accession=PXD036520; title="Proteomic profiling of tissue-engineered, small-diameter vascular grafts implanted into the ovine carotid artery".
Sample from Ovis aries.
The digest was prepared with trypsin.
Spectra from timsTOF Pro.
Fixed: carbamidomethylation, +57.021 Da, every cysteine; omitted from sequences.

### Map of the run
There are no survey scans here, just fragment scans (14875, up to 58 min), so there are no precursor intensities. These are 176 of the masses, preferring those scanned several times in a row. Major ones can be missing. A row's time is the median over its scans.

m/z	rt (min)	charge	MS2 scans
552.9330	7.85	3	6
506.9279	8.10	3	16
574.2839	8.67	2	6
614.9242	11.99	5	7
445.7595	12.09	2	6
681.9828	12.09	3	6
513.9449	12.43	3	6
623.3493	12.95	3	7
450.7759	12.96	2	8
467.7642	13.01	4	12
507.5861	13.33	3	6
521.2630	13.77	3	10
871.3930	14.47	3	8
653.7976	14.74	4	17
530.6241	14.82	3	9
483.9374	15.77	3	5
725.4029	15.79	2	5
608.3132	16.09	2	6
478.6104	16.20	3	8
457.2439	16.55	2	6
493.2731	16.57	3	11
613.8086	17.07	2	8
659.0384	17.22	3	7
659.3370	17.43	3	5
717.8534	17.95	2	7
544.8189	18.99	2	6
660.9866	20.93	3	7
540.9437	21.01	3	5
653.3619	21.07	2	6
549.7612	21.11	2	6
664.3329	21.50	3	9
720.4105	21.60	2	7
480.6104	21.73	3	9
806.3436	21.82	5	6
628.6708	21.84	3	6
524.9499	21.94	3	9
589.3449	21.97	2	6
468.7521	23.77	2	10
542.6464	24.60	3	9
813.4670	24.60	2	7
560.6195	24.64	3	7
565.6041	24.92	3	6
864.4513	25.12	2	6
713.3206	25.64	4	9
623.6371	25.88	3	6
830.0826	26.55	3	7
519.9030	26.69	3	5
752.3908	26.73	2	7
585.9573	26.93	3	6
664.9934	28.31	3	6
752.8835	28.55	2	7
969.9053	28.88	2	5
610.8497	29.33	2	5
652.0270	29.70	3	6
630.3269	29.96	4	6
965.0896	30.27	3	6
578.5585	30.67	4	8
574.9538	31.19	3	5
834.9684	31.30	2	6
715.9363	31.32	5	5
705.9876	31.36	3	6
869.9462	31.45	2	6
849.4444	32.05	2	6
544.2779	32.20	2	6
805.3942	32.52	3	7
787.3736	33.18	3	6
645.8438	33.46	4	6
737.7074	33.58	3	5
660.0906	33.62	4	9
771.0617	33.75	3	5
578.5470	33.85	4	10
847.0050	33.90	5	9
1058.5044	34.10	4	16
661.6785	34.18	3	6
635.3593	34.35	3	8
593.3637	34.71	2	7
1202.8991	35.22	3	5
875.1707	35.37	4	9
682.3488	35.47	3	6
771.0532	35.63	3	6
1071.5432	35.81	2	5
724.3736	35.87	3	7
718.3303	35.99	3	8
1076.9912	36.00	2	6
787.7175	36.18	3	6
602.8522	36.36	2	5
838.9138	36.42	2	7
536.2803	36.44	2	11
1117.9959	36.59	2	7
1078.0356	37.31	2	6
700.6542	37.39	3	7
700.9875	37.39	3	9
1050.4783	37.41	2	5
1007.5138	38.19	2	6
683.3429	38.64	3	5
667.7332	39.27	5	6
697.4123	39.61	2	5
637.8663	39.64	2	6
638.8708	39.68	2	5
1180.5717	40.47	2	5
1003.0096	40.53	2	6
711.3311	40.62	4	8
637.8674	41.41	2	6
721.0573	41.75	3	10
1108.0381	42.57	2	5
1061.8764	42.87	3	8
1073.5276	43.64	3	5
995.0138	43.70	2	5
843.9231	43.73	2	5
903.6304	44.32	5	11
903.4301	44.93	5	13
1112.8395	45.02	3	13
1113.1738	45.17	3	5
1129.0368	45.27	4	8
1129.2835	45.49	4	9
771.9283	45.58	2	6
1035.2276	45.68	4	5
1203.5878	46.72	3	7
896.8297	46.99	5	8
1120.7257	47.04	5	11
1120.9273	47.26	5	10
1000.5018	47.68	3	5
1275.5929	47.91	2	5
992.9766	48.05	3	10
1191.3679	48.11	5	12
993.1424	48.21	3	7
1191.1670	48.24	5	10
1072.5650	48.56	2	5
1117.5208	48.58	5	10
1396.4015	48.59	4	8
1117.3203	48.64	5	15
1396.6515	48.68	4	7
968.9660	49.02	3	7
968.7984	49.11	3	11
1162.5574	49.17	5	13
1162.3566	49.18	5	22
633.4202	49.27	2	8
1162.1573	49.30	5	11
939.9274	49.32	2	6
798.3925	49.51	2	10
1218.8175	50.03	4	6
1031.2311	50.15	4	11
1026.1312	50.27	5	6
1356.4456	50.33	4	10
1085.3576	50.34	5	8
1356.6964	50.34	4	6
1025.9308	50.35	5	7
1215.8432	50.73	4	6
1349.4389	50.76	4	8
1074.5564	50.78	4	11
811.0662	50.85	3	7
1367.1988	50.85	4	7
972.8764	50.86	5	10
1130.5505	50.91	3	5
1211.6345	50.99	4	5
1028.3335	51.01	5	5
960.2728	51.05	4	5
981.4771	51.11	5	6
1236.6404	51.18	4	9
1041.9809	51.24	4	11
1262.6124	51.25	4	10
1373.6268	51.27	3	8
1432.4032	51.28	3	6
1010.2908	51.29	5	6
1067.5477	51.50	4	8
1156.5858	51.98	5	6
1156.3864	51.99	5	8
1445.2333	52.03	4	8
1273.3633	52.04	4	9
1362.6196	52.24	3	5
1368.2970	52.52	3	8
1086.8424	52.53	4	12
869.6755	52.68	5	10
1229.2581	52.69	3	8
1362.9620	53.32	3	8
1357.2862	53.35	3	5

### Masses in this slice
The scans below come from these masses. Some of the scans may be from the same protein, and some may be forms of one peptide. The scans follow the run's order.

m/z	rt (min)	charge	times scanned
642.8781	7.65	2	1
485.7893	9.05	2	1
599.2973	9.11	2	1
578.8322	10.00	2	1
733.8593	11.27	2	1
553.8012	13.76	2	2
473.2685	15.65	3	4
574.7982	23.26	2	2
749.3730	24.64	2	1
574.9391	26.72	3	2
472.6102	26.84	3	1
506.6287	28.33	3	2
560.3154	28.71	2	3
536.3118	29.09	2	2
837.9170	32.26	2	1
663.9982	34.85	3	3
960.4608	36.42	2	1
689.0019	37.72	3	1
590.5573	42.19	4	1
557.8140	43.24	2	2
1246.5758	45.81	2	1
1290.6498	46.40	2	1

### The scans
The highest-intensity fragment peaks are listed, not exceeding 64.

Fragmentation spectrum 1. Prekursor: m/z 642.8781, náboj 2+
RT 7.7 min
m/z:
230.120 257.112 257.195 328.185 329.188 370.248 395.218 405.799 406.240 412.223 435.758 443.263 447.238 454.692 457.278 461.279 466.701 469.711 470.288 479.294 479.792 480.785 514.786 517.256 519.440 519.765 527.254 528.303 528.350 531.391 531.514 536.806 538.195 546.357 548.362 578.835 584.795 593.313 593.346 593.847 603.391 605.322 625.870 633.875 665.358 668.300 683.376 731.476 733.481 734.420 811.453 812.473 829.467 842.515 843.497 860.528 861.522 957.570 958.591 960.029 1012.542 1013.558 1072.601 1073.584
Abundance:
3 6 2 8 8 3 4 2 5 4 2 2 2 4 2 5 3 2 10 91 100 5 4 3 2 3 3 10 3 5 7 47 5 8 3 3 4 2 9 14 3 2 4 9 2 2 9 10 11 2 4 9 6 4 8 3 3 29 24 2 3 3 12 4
Ion assignments: 546.36 = y5+, 731.48 = y7+ +GK, 860.53 = y8+ +E, 957.57 = y9+ +P, 479.29 = y9++, 1072.60 = y10+ +D, 536.81 = y10++, 593.35 = y11++ +L, 328.19 = b3+ +VLD, 528.35 = y5-H2O+, 842.52 = y8-H2O+, 843.50 = y8-NH3+, 470.29 = y9-H2O++, 633.88 = precursor-H2O++, 479.79 = y9++ 13C
Best candidate: VLDPEGKGTIKK
ID confidence: almost certain
From: Myosin light chain 11 (MYL11, A0AC11C896)

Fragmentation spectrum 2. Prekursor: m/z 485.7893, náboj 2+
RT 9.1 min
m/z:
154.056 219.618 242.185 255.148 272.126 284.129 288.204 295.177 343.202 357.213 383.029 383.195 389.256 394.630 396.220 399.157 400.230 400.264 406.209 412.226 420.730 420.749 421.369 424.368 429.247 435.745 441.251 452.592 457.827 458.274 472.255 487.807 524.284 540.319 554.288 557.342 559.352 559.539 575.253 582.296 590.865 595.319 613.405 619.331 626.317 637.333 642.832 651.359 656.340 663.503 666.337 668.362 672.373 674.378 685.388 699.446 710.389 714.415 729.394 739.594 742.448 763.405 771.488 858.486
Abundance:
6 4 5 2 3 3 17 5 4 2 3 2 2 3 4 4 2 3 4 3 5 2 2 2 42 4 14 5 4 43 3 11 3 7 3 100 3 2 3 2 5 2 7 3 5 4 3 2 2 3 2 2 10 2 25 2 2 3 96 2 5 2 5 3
Ion assignments: 458.27 = y4+, 557.34 = y5+ +V, 672.37 = y6+ +D, 729.39 = y7+ +G, 429.25 = y8++ +K, 242.19 = b2+ +IK, 441.25 = y4-NH3+, 540.32 = y5-NH3+, 420.73 = y8-NH3++, 396.22 = b4-H2O+, 272.13 = internal-GDV
Best candidate: IKGDVPSVR
ID confidence: almost certain
From: a variant or close relative of PDZ domain-containing protein (JEQ12_011133, A0A835ZU67)

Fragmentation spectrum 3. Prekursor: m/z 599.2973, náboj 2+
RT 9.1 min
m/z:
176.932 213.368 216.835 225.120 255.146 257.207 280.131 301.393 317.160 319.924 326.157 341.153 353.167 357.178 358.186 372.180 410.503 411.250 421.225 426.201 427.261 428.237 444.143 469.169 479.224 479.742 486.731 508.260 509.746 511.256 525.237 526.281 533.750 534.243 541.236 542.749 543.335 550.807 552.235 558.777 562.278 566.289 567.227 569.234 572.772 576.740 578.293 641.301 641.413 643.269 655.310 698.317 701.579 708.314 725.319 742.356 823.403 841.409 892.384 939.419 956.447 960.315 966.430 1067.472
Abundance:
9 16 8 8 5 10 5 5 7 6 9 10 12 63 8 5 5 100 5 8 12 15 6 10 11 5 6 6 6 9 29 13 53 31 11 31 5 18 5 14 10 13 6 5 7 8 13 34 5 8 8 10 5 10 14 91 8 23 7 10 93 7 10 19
Ion assignments: 411.25 = y3+ +HVR, 526.28 = y4+ +D, 641.30 = y5+ +D, 742.36 = y6+ +T, 841.41 = y7+ +V, 956.45 = y8+ +D, 542.75 = y9++ +Q, 357.18 = b3+ +LQD, 508.26 = y4-H2O+, 725.32 = y6-NH3+, 823.40 = y7-H2O+, 939.42 = y8-NH3+, 1067.47 = y9-NH3+, 533.75 = y9-H2O++, 534.24 = y9-NH3++, 225.12 = b2-NH3+, 469.17 = internal-TDDH
Best candidate: LQDVTDDHVR
ID confidence: almost certain
From: Flavin reductase (NADPH) (JEQ12_005320, A0A836CX33)

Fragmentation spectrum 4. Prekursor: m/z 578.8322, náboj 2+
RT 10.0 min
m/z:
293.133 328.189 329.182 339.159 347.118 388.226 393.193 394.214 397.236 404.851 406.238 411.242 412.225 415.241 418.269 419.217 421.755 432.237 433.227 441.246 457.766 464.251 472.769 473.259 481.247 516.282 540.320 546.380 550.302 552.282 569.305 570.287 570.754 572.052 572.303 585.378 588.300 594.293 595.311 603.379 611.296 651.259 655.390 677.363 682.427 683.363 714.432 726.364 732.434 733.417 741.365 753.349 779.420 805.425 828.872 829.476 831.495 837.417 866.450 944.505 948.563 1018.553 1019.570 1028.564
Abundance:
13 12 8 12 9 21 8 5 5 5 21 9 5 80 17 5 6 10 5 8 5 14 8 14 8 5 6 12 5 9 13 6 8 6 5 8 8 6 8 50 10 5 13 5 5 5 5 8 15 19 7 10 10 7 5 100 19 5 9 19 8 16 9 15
Against scan 1, this peptide measures about 128.09 Da lighter. Shared peaks include scan 1's b3+. Moved by the same mass, divided by the ion's charge: scan 1's y5+ to 418.27 (y4+ here), y7+ to 603.38 (y6+ here), y8+ to 732.43 (y7+ here), y9+ to 829.48 (y8+ here), y9++ to 415.24 (y8++ here).
Ion assignments: 418.27 = y4+, 603.38 = y6+ +GK, 732.43 = y7+ +E, 829.48 = y8+ +P, 415.24 = y8++, 944.51 = y9+ +D, 328.19 = b3+ +VLD, 611.30 = b6+ +PEG, 585.38 = y6-H2O+, 406.24 = y8-H2O++, 464.25 = y9-NH3++, 570.29 = internal-PEGKGT
Best candidate: VLDPEGKGTIK
ID confidence: almost certain
From: Myosin light chain 11 (MYL11, A0AC11C896)

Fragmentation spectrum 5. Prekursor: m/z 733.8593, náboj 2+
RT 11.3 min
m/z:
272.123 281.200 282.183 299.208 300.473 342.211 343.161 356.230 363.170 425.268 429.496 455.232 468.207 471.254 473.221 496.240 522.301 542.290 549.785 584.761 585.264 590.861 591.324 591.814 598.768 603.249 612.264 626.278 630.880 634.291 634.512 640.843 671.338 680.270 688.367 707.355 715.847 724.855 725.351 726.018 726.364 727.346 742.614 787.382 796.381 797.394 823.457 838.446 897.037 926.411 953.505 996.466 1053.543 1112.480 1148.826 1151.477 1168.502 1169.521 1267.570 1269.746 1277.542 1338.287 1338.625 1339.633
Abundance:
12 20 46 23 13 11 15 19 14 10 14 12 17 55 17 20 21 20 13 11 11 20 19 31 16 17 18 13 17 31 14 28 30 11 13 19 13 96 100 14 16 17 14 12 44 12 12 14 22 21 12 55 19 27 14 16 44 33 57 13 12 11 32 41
Ion assignments: 522.30 = y4+, 796.38 = y6+ +NC, 996.47 = y8+ +AE, 1168.50 = y10+ +GD, 584.76 = y10++, 1267.57 = y11+ +V, 634.29 = y11++, 1338.63 = y12+ +A, 299.21 = b3+ +KAV, 356.23 = b4+ +G, 471.25 = b5+ +D, 542.29 = b6+ +A, 671.34 = b7+ +E, 342.21 = y3-NH3+, 1151.48 = y10-NH3+, 281.20 = b3-H2O+, 282.18 = b3-NH3+, 724.86 = precursor-H2O++, 725.35 = precursor-NH3++, 272.12 = internal-VGD, 343.16 = internal-AVGD, 585.26 = y10++ 13C, 1339.63 = y12+ 13C
Best candidate: KAVGDAENCYLAR
ID confidence: more likely than not

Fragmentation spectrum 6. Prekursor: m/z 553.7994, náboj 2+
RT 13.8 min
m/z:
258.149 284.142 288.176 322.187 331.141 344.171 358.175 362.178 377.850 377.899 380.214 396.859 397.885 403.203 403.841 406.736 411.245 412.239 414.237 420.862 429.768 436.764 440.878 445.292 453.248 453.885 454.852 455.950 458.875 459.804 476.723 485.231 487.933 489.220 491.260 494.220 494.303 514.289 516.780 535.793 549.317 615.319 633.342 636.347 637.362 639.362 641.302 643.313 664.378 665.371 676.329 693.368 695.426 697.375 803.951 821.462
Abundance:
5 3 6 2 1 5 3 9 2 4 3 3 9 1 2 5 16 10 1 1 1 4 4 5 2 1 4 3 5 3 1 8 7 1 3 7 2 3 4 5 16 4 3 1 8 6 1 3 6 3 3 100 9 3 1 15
Ion assignments: 322.19 = y2+ +FR, 549.32 = y5+ +GIG, 636.35 = y6+ +S, 693.37 = y7+ +G, 821.46 = y8+ +K, 414.24 = b4+, 362.18 = y3-NH3+, 516.78 = y10-NH3++, 453.25 = b5-H2O+
Best candidate: GDLKGSGIGFR
ID confidence: almost certain
From: PDZ domain-containing protein (JEQ12_011133, A0A835ZU67)

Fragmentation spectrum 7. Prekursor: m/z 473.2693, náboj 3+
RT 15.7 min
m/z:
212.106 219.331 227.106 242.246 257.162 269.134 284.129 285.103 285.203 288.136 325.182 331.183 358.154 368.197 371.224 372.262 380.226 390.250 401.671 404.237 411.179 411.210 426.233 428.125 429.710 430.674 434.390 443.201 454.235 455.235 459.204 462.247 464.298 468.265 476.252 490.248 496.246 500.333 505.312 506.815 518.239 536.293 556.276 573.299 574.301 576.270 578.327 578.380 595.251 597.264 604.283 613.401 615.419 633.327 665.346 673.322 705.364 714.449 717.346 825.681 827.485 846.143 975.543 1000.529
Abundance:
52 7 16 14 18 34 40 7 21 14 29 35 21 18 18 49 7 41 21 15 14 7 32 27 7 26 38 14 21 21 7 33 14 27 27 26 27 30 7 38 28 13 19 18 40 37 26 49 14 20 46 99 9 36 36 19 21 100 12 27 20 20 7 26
Ion assignments: 372.26 = y3+ +KPK, 613.40 = y5+ +IQ, 714.45 = y6+ +T, 536.29 = y9++ +PEM, 573.30 = b5+, 827.49 = y7-H2O+, 556.28 = b5-NH3+
Best candidate: FKAPEMTIQKPK
ID confidence: highly likely
From: PDZ domain-containing protein (JEQ12_011133, A0A835ZU67)

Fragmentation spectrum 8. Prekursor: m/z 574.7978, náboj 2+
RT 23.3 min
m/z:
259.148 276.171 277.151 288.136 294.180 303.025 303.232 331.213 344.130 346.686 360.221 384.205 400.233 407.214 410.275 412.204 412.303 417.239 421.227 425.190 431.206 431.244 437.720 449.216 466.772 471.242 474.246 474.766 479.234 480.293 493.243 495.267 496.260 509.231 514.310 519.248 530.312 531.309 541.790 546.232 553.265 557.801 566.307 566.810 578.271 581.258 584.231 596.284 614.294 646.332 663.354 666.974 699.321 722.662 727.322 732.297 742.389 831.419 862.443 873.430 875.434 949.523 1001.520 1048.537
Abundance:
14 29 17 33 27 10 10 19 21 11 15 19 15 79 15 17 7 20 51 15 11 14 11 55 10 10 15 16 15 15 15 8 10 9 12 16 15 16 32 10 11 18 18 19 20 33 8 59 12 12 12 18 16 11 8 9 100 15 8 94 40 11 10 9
Ion assignments: 294.18 = y2+ +FK, 431.24 = y3+ +H, 530.31 = y4+ +V, 742.39 = y6+ +PD, 873.43 = y7+ +M, 1001.52 = y8+ +K, 276.17 = b2+ +FK, 407.21 = b3+ +M, 277.15 = y2-NH3+, 259.15 = b2-NH3+, 493.24 = b8-NH3++, 344.13 = internal-MPD, 384.21 = internal-VHF, 449.22 = internal-PDVH, 596.28 = internal-PDVHF
Best candidate: FKMPDVHFK
ID confidence: almost certain
From: PDZ domain-containing protein (JEQ12_011133, A0A835ZU67)

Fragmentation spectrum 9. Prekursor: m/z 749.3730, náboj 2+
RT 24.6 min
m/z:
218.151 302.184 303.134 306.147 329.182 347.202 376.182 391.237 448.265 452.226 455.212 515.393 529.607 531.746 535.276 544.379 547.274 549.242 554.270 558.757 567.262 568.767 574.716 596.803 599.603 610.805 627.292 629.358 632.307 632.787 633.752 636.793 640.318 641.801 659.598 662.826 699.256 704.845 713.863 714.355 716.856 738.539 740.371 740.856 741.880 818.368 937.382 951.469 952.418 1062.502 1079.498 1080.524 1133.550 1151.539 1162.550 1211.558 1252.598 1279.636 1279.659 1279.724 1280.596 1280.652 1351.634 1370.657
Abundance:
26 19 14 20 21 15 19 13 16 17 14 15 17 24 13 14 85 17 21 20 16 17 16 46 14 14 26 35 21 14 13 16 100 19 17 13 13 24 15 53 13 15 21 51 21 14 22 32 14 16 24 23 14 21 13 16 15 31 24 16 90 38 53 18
Ion assignments: 218.15 = y2+ +AK, 547.27 = y5+ +AEE, 596.80 = y10++, 1279.64 = y11+ +S, 640.32 = y11++, 713.86 = y12++ +F, 306.15 = b3+ +AFS, 951.47 = b8+, 1151.54 = b10+ +AE, 1280.60 = b11+ +E, 1351.63 = b12+ +A, 329.18 = y3-H2O+, 1062.50 = y9-NH3+, 531.75 = y9-NH3++, 704.85 = y12-H2O++, 1133.55 = b10-H2O+, 1252.60 = a11+, 740.37 = precursor-H2O++, 740.86 = precursor-NH3++
Best candidate: AFSINFRDAEEAK
ID confidence: almost certain
From: Alpha-1-antiproteinase (P12725)

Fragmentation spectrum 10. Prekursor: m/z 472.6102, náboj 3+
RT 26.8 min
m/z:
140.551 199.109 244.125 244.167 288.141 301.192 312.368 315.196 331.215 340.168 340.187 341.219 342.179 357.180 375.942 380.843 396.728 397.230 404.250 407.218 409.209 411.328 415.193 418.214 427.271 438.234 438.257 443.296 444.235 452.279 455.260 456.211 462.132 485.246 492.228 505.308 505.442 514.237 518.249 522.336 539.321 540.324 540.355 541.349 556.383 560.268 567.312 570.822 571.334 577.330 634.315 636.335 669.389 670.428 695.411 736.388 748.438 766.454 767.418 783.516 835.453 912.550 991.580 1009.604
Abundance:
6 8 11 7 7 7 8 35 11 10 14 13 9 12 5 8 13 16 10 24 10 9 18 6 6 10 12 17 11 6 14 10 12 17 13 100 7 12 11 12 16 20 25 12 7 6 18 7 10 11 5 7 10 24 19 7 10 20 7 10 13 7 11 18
Ion assignments: 244.17 = y2+ +PK, 443.30 = y4+ +KA, 556.38 = y5+ +I, 670.43 = y6+ +N, 783.52 = y7+ +I, 912.55 = y8+ +E, 1009.60 = y9+ +P, 505.31 = y9++, 570.82 = y10++ +M, 407.22 = b3+ +FKM, 991.58 = y9-H2O+, 244.13 = b4-NH3++, 340.19 = internal-PEI, 341.22 = internal-INI, 357.18 = internal-EIN, 427.27 = internal-NIKA, 567.31 = internal-PEINI, 695.41 = internal-PEINIK
Best candidate: FKMPEINIKAPK
ID confidence: almost certain
From: PDZ domain-containing protein (JEQ12_011133, A0A835ZU67)

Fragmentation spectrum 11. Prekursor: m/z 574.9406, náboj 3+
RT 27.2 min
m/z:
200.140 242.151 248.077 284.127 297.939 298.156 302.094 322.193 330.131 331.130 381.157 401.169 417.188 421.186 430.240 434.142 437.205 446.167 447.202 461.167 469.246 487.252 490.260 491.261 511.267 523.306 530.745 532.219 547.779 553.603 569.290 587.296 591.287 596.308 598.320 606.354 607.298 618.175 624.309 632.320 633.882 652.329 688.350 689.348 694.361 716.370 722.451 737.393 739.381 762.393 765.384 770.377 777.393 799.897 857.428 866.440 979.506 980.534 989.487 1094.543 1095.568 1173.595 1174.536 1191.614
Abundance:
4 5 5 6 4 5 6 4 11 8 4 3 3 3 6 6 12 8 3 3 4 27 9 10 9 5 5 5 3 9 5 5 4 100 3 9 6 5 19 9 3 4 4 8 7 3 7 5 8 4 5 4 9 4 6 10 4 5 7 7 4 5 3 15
Ion assignments: 487.25 = y5+, 624.31 = y6+ +H, 737.39 = y7+ +I, 866.44 = y8+ +E, 979.51 = y9+ +I, 490.26 = y9++, 1094.54 = y10+ +D, 547.78 = y10++, 1191.61 = y11+ +P, 596.31 = y11++, 689.35 = y13++ +DA, 461.17 = b4+, 469.25 = y5-H2O+, 1173.60 = y11-H2O+, 587.30 = y11-H2O++, 284.13 = internal-DAP, 330.13 = internal-DVD, 401.17 = internal-DVDA, 421.19 = internal-HGPE
Best candidate: MDVDAPDIEIHGPEGK
ID confidence: almost certain
From: PDZ domain-containing protein (JEQ12_011133, A0A835ZU67)

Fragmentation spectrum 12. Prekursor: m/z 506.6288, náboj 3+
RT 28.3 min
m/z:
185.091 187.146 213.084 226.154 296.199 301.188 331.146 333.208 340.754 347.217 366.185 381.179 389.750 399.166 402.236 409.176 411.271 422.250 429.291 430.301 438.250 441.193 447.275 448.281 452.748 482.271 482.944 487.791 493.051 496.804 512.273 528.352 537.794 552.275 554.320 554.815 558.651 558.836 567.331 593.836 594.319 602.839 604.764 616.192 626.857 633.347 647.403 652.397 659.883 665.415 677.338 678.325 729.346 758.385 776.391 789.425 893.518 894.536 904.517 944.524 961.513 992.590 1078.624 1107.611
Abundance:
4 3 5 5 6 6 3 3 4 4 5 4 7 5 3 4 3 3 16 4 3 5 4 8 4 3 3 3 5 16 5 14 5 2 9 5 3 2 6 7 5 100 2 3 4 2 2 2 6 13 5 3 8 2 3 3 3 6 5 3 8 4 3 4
Ion assignments: 301.19 = y3+ +GPK, 528.35 = y5+ +VK, 665.42 = y6+ +H, 333.21 = y6++, 389.75 = y7++ +L, 893.52 = y8+ +D, 992.59 = y9+ +V, 496.80 = y9++, 1107.61 = y10+ +D, 554.32 = y10++, 602.84 = y11++ +P, 226.15 = y2-H2O+, 411.27 = y4-H2O+, 438.25 = y8-H2O++, 487.79 = y9-H2O++, 593.84 = y11-H2O++, 594.32 = y11-NH3++, 296.20 = b3-H2O+, 422.25 = internal-HVKG
Best candidate: LSIPDVDLHVKGPK
ID confidence: almost certain
From: PDZ domain-containing protein (JEQ12_011133, A0A835ZU67)

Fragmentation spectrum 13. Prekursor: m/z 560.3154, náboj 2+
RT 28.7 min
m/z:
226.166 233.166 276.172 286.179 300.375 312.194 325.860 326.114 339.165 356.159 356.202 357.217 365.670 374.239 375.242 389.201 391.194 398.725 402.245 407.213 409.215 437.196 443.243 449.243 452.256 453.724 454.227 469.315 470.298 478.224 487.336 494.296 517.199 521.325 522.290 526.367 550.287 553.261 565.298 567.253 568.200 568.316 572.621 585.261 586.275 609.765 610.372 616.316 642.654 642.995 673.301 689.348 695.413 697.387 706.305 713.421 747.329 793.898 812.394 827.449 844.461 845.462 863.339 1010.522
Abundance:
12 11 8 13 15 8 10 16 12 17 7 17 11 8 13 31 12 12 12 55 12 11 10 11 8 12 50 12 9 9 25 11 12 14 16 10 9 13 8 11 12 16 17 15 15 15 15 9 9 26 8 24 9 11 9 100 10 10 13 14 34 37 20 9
Against scan 10, the neutral mass is about 296.19 Da lighter. Recurring here: that scan's b3+. Moved by the same mass, divided by the ion's charge: scan 10's y6+ to 374.24 (y3+ here), y9+ to 713.42 (y6+ here), y9++ to 357.22 (y6++ here).
Ion assignments: 374.24 = y3+ +NIK, 713.42 = y6+ +PEI, 357.22 = y6++, 844.46 = y7+ +M, 276.17 = b2+ +FK, 407.21 = b3+ +M, 469.32 = y4-H2O+, 470.30 = y4-NH3+, 695.41 = y6-H2O+, 389.20 = b3-H2O+, 845.46 = y7+ 13C
Best candidate: FKMPEINIK
ID confidence: highly likely
From: PDZ domain-containing protein (JEQ12_011133, A0A835ZU67)

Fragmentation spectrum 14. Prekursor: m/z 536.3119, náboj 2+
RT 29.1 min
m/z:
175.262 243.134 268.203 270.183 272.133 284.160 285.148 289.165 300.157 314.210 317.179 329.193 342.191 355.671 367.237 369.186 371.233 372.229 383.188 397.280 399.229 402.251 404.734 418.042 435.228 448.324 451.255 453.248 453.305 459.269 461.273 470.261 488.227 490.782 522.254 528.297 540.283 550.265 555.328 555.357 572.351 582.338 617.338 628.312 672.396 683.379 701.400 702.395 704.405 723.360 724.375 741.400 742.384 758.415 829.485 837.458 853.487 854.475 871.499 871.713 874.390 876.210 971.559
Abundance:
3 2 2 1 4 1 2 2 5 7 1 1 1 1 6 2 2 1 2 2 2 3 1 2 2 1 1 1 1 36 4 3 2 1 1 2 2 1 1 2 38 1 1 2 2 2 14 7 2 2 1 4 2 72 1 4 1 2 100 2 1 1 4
Ion assignments: 289.17 = y2+ +NR, 402.25 = y3+ +I, 459.27 = y4+ +G, 572.35 = y5+ +L, 701.40 = y6+ +E, 758.42 = y7+ +G, 871.50 = y8+ +L, 314.21 = b3+ +TVL, 371.23 = b4+ +G, 272.13 = y2-NH3+, 555.33 = y5-NH3+, 683.38 = y6-H2O+, 342.19 = y6-H2O++, 741.40 = y7-NH3+, 853.49 = y8-H2O+, 854.48 = y8-NH3+, 243.13 = internal-EL, 270.18 = internal-VLG, 300.16 = internal-LGE, 399.23 = internal-VLGE
Best candidate: TVLGELGINR
ID confidence: almost certain
From: Alpha-1-antiproteinase (P12725)

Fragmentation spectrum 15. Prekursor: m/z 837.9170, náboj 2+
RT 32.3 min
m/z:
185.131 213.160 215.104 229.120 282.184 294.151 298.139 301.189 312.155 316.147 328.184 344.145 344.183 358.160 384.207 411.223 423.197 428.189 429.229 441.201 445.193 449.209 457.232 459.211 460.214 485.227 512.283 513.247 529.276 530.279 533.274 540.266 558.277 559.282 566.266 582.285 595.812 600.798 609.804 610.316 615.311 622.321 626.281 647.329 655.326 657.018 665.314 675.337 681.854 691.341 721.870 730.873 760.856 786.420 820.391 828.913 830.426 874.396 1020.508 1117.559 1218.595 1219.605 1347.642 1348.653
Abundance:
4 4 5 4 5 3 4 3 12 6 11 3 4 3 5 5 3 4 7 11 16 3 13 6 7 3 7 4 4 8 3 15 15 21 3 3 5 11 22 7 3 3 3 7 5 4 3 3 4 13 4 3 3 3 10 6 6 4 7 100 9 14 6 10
Ion assignments: 301.19 = y3+ +GPK, 533.27 = y5+ +MT, 691.34 = y7+ +GT, 820.39 = y8+ +E, 1020.51 = y10+ +SL, 1117.56 = y11+ +P, 559.28 = y11++, 1218.60 = y12+ +T, 609.80 = y12++, 1347.64 = y13+ +E, 730.87 = y14++ +I, 215.10 = b2+ +VD, 328.18 = b3+ +I, 457.23 = b4+ +E, 558.28 = b5+ +T, 655.33 = b6+ +P, 600.80 = y12-H2O++, 665.31 = y13-H2O++, 721.87 = y14-H2O++, 540.27 = b5-H2O+, 530.28 = a5+, 828.91 = precursor-H2O++, 229.12 = internal-DI, 344.18 = internal-IET, 358.16 = internal-DIE, 459.21 = internal-DIET, 1219.61 = y12+ 13C, 1348.65 = y13+ 13C
Best candidate: VDIETPSLEGTMTGPK
ID confidence: almost certain
From: PDZ domain-containing protein (JEQ12_011133, A0A835ZU67)

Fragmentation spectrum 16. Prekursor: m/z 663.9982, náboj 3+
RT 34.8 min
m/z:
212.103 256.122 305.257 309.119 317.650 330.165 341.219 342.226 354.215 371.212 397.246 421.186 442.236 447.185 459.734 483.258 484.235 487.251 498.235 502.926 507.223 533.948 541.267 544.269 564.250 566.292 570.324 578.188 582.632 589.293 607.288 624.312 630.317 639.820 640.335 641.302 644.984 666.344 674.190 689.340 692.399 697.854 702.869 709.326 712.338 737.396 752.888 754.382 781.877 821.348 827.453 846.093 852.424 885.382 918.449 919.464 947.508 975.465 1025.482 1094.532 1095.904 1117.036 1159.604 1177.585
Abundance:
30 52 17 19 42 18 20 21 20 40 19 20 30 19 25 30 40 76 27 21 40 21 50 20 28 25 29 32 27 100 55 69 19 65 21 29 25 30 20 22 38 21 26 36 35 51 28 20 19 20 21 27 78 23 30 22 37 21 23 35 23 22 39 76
Ion assignments: 487.25 = y5+, 624.31 = y6+ +H, 737.40 = y7+ +I, 852.42 = y8+ +D, 483.26 = y9++ +I, 1177.59 = y11+ +PD, 589.29 = y11++, 639.82 = y12++ +T, 918.45 = y17++, 484.24 = b5+, 712.34 = b7+ +ID, 1025.48 = b10+ +TPD, 607.29 = y6-NH3+, 947.51 = y9-H2O+, 330.17 = internal-TLD, 421.19 = internal-HGPE
Best candidate: GPTLDIDTPDIDIHGPEGK
ID confidence: almost certain
From: PDZ domain-containing protein (JEQ12_011133, A0A835ZU67)

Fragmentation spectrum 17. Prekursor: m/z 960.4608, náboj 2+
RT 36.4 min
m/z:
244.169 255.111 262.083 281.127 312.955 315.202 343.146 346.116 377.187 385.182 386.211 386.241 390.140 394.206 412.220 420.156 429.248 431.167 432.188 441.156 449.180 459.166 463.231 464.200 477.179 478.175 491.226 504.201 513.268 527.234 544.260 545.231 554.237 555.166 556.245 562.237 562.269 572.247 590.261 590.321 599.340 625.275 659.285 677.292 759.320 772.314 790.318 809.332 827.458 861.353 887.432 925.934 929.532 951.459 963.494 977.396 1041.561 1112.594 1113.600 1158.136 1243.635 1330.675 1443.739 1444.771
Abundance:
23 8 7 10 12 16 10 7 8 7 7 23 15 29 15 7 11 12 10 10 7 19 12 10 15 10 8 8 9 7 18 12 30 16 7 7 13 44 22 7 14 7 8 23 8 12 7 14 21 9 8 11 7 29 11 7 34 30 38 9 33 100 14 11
Ion assignments: 244.17 = y2+ +PK, 315.20 = y3+ +A, 386.24 = y4+ +A, 599.34 = y6+ +NV, 827.46 = y8+ +DL, 1041.56 = y10+ +DV, 1112.59 = y11+ +A, 1243.64 = y12+ +M, 1330.68 = y13+ +S, 1443.74 = y14+ +I, 390.14 = b4+, 477.18 = b5+ +S, 590.26 = b6+ +I, 677.29 = b7+ +S, 887.43 = y17-H2O++, 459.17 = b5-H2O+, 572.25 = b6-H2O+, 659.29 = b7-H2O+, 790.32 = b8-H2O+, 861.35 = b9-H2O+, 449.18 = a5+, 562.27 = a6+, 951.46 = precursor-H2O++, 1113.60 = y11+ 13C
Best candidate: AGTCSISMADVDLNVAAPK
ID confidence: almost certain
From: PDZ domain-containing protein (JEQ12_011133, A0A835ZU67)

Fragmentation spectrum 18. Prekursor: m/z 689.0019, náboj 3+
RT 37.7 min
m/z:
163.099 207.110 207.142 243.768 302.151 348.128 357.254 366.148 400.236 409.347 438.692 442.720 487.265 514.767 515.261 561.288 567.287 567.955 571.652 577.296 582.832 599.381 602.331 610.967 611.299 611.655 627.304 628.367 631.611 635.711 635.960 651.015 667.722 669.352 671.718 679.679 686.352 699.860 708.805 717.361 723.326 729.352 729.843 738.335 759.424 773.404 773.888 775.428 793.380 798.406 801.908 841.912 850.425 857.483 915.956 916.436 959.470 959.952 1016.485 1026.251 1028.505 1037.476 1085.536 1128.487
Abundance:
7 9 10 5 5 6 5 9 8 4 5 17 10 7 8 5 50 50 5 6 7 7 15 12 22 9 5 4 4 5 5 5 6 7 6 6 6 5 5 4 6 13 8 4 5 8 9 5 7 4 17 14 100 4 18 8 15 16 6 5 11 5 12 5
Ion assignments: 357.25 = y3+ +LPK, 602.33 = y5+ +MN, 717.36 = y6+ +D, 1028.51 = y9+ +PDV, 514.77 = y9++, 1085.54 = y10+ +G, 699.86 = y13++ +KGQ, 773.40 = y14++ +F, 801.91 = y15++ +G, 850.43 = y16++ +P, 567.29 = y16+++, 915.96 = y17++ +M, 610.97 = y17+++, 959.47 = y18++ +S, 366.15 = b3+ +FSM, 1037.48 = b10+, 959.95 = b18++, 798.41 = y7-H2O+, 627.30 = y12-NH3++, 793.38 = y15-NH3++, 841.91 = y16-NH3++, 723.33 = b14-H2O++, 207.11 = a2+, 302.15 = internal-PGF, 611.30 = y17+++ 13C
Best candidate: FSMPGFKGQGPDVDMNLPK
ID confidence: almost certain
From: PDZ domain-containing protein (JEQ12_011133, A0A835ZU67)

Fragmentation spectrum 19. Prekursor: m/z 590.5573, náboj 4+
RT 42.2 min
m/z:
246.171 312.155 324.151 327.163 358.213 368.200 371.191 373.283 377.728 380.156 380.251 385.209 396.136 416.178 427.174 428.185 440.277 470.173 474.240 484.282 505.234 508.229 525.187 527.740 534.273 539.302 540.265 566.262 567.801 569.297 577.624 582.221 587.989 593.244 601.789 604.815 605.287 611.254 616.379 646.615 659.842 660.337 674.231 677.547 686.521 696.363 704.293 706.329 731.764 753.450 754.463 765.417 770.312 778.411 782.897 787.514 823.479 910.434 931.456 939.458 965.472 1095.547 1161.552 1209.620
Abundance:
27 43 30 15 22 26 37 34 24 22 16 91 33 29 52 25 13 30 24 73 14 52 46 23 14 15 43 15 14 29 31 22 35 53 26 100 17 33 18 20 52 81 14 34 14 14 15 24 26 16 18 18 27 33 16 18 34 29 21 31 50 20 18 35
Ion assignments: 616.38 = y5+, 753.45 = y6+ +H, 604.82 = y10++, 782.90 = y13++ +DIQ, 385.21 = b4+, 484.28 = b5+ +V, 696.36 = b7+ +PD, 910.43 = b9+ +VD, 567.80 = y9-NH3++, 659.84 = y11-H2O++, 660.34 = y11-NH3++, 312.16 = internal-DVP, 540.27 = internal-PDVDI
Best candidate: VGIDVPDVDIQGPDWHLKMPK
ID confidence: highly likely
From: PDZ domain-containing protein (JEQ12_011133, A0A835ZU67)

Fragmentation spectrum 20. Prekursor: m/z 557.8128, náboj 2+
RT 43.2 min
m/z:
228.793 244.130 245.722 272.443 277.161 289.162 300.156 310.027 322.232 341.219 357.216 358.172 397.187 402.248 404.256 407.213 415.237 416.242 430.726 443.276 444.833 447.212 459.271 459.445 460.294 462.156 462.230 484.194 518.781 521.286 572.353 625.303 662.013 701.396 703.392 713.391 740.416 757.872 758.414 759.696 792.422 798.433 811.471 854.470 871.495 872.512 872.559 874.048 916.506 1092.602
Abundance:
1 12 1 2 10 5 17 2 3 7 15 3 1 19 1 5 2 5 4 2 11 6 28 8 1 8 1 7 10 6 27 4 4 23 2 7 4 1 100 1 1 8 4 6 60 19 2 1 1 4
Compared with scan 14, the neutral mass is about 43.00 Da heavier. Recurring here: that scan's y2+, y3+, y4+, y5+, y6+, y7+ and y8+. Shifted by that mass: that scan's b3+ to 357.22.
Ion assignments: 289.16 = y2+ +NR, 402.25 = y3+ +I, 459.27 = y4+ +G, 572.35 = y5+ +L, 701.40 = y6+ +E, 758.41 = y7+ +G, 871.50 = y8+ +L, 244.13 = b2+ +(+43.01)-TV, 357.22 = b3+ +L, 713.39 = b7+, 740.42 = y7-H2O+, 854.47 = y8-NH3+, 300.16 = internal-LGE
Best candidate: (+43.01)-TVLGELGINR
ID confidence: more likely than not
From: Alpha-1-antiproteinase (P12725), if the peptide is right

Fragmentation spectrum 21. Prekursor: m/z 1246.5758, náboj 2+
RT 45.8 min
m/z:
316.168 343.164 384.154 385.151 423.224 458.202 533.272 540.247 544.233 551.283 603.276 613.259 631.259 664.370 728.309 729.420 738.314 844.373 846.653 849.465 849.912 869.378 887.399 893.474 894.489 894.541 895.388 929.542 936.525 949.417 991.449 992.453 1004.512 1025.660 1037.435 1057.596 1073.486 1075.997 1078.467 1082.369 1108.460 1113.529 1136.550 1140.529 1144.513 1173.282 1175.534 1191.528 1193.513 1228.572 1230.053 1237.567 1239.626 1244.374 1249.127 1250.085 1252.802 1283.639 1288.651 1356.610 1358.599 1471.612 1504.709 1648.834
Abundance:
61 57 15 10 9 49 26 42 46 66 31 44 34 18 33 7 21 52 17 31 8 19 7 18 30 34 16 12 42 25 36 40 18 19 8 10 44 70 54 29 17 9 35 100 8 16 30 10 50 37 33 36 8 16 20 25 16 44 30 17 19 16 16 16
Ion assignments: 423.22 = y3+ +EFK, 551.28 = y4+ +Q, 664.37 = y5+ +I, 893.47 = y7+ +TQ, 1136.55 = y9+ +DQ, 1283.64 = y10+ +F, 1175.53 = y21++, 343.16 = b4+, 544.23 = b7+ +GGS, 631.26 = b8+ +S, 844.37 = b10+ +NV, 991.45 = b11+ +F, 1078.47 = b12+ +S, 1356.61 = b14+ +MF, 1471.61 = b15+ +D, 533.27 = y4-H2O+, 1004.51 = y8-NH3+, 613.26 = b8-H2O+, 1191.53 = b13-H2O+, 603.28 = a8+, 1237.57 = precursor-H2O++, 992.45 = b11+ 13C
Best candidate: AAAEGGSSNVFSMFDQTQIQEFK
ID confidence: almost certain
From: Myosin light chain 11 (MYL11, A0AC11C896)

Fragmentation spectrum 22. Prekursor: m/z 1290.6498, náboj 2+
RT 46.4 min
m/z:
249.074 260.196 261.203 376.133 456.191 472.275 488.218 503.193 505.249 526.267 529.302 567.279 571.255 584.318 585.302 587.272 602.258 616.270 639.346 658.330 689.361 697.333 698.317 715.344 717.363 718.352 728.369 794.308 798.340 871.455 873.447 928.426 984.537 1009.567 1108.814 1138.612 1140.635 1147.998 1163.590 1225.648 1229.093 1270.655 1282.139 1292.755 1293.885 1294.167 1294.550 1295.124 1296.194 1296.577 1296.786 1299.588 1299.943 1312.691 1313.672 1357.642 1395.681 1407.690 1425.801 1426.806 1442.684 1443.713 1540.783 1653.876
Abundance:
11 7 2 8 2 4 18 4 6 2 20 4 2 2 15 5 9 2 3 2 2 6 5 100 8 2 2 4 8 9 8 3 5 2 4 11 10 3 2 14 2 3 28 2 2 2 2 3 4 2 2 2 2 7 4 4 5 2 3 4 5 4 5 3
Ion assignments: 260.20 = y2+ +IK, 472.28 = y4+ +PD, 529.30 = y5+ +G, 658.33 = y6+ +E, 871.46 = y8+ +NV, 984.54 = y9+ +I, 1138.61 = y11+ +PG, 1225.65 = y12+ +S, 1312.69 = y13+ +S, 1540.78 = y15+ +DI, 1653.88 = y16+ +L, 488.22 = b5+, 616.27 = b6+ +Q, 715.34 = b7+ +V, 1442.68 = b14+, 697.33 = b7-H2O+, 698.32 = b7-NH3+, 1282.14 = precursor-NH3++
Best candidate: MGGEIQVPDLDISSPGINVEGPDIK
ID confidence: almost certain
From: PDZ domain-containing protein (JEQ12_011133, A0A835ZU67)

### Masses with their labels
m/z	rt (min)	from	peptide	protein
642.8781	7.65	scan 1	VLDPEGKGTIKK	MYL11
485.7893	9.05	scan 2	IKGDVPSVR	a variant or close relative of PDZ domain-containing protein (A0A835ZU67)
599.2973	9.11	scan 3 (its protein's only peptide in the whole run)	LQDVTDDHVR	Flavin reductase (NADPH) (A0A836CX33) (rests on one peptide)
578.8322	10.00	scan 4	VLDPEGKGTIK	MYL11
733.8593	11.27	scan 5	KAVGDAENCYLAR (uncertain)	-
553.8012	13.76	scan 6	GDLKGSGIGFR	PDZ domain-containing protein (A0A835ZU67)
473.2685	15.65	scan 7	FKAPEMTIQKPK	PDZ domain-containing protein (A0A835ZU67)
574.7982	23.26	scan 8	FKMPDVHFK	PDZ domain-containing protein (A0A835ZU67)
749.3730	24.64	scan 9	AFSINFRDAEEAK	Alpha-1-antiproteinase (P12725)
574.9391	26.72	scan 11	MDVDAPDIEIHGPEGK	PDZ domain-containing protein (A0A835ZU67)
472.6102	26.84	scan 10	FKMPEINIKAPK	PDZ domain-containing protein (A0A835ZU67)
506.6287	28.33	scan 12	LSIPDVDLHVKGPK	PDZ domain-containing protein (A0A835ZU67)
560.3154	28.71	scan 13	FKMPEINIK	PDZ domain-containing protein (A0A835ZU67)
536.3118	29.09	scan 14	TVLGELGINR	Alpha-1-antiproteinase (P12725)
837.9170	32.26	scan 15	VDIETPSLEGTMTGPK	PDZ domain-containing protein (A0A835ZU67)
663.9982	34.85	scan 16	GPTLDIDTPDIDIHGPEGK	PDZ domain-containing protein (A0A835ZU67)
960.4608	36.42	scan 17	AGTCSISMADVDLNVAAPK	PDZ domain-containing protein (A0A835ZU67)
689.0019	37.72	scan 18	FSMPGFKGQGPDVDMNLPK	PDZ domain-containing protein (A0A835ZU67)
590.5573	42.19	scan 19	VGIDVPDVDIQGPDWHLKMPK	PDZ domain-containing protein (A0A835ZU67)
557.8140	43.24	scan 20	(+43.01)-TVLGELGINR (uncertain)	Alpha-1-antiproteinase (P12725), if the peptide is right
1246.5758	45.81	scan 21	AAAEGGSSNVFSMFDQTQIQEFK	MYL11
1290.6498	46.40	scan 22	MGGEIQVPDLDISSPGINVEGPDIK	PDZ domain-containing protein (A0A835ZU67)

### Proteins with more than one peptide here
- Scans 1, 4 and 21: 3 peptides of Myosin light chain 11 (MYL11, A0AC11C896). These scans cover residues 10-32 and 107-118 of its 170 residues.
- Scans 2, 6, 7, 8, 10, 11, 12, 13, 15, 16, 17, 18, 19 and 22: 14 peptides of PDZ domain-containing protein (JEQ12_011133, A0A835ZU67) or of its close relatives.
- Scans 9 and 14: 2 peptides of Alpha-1-antiproteinase (P12725). These scans cover residues 164-176 and 323-332 of its 416 residues. Scan 20 may belong here too.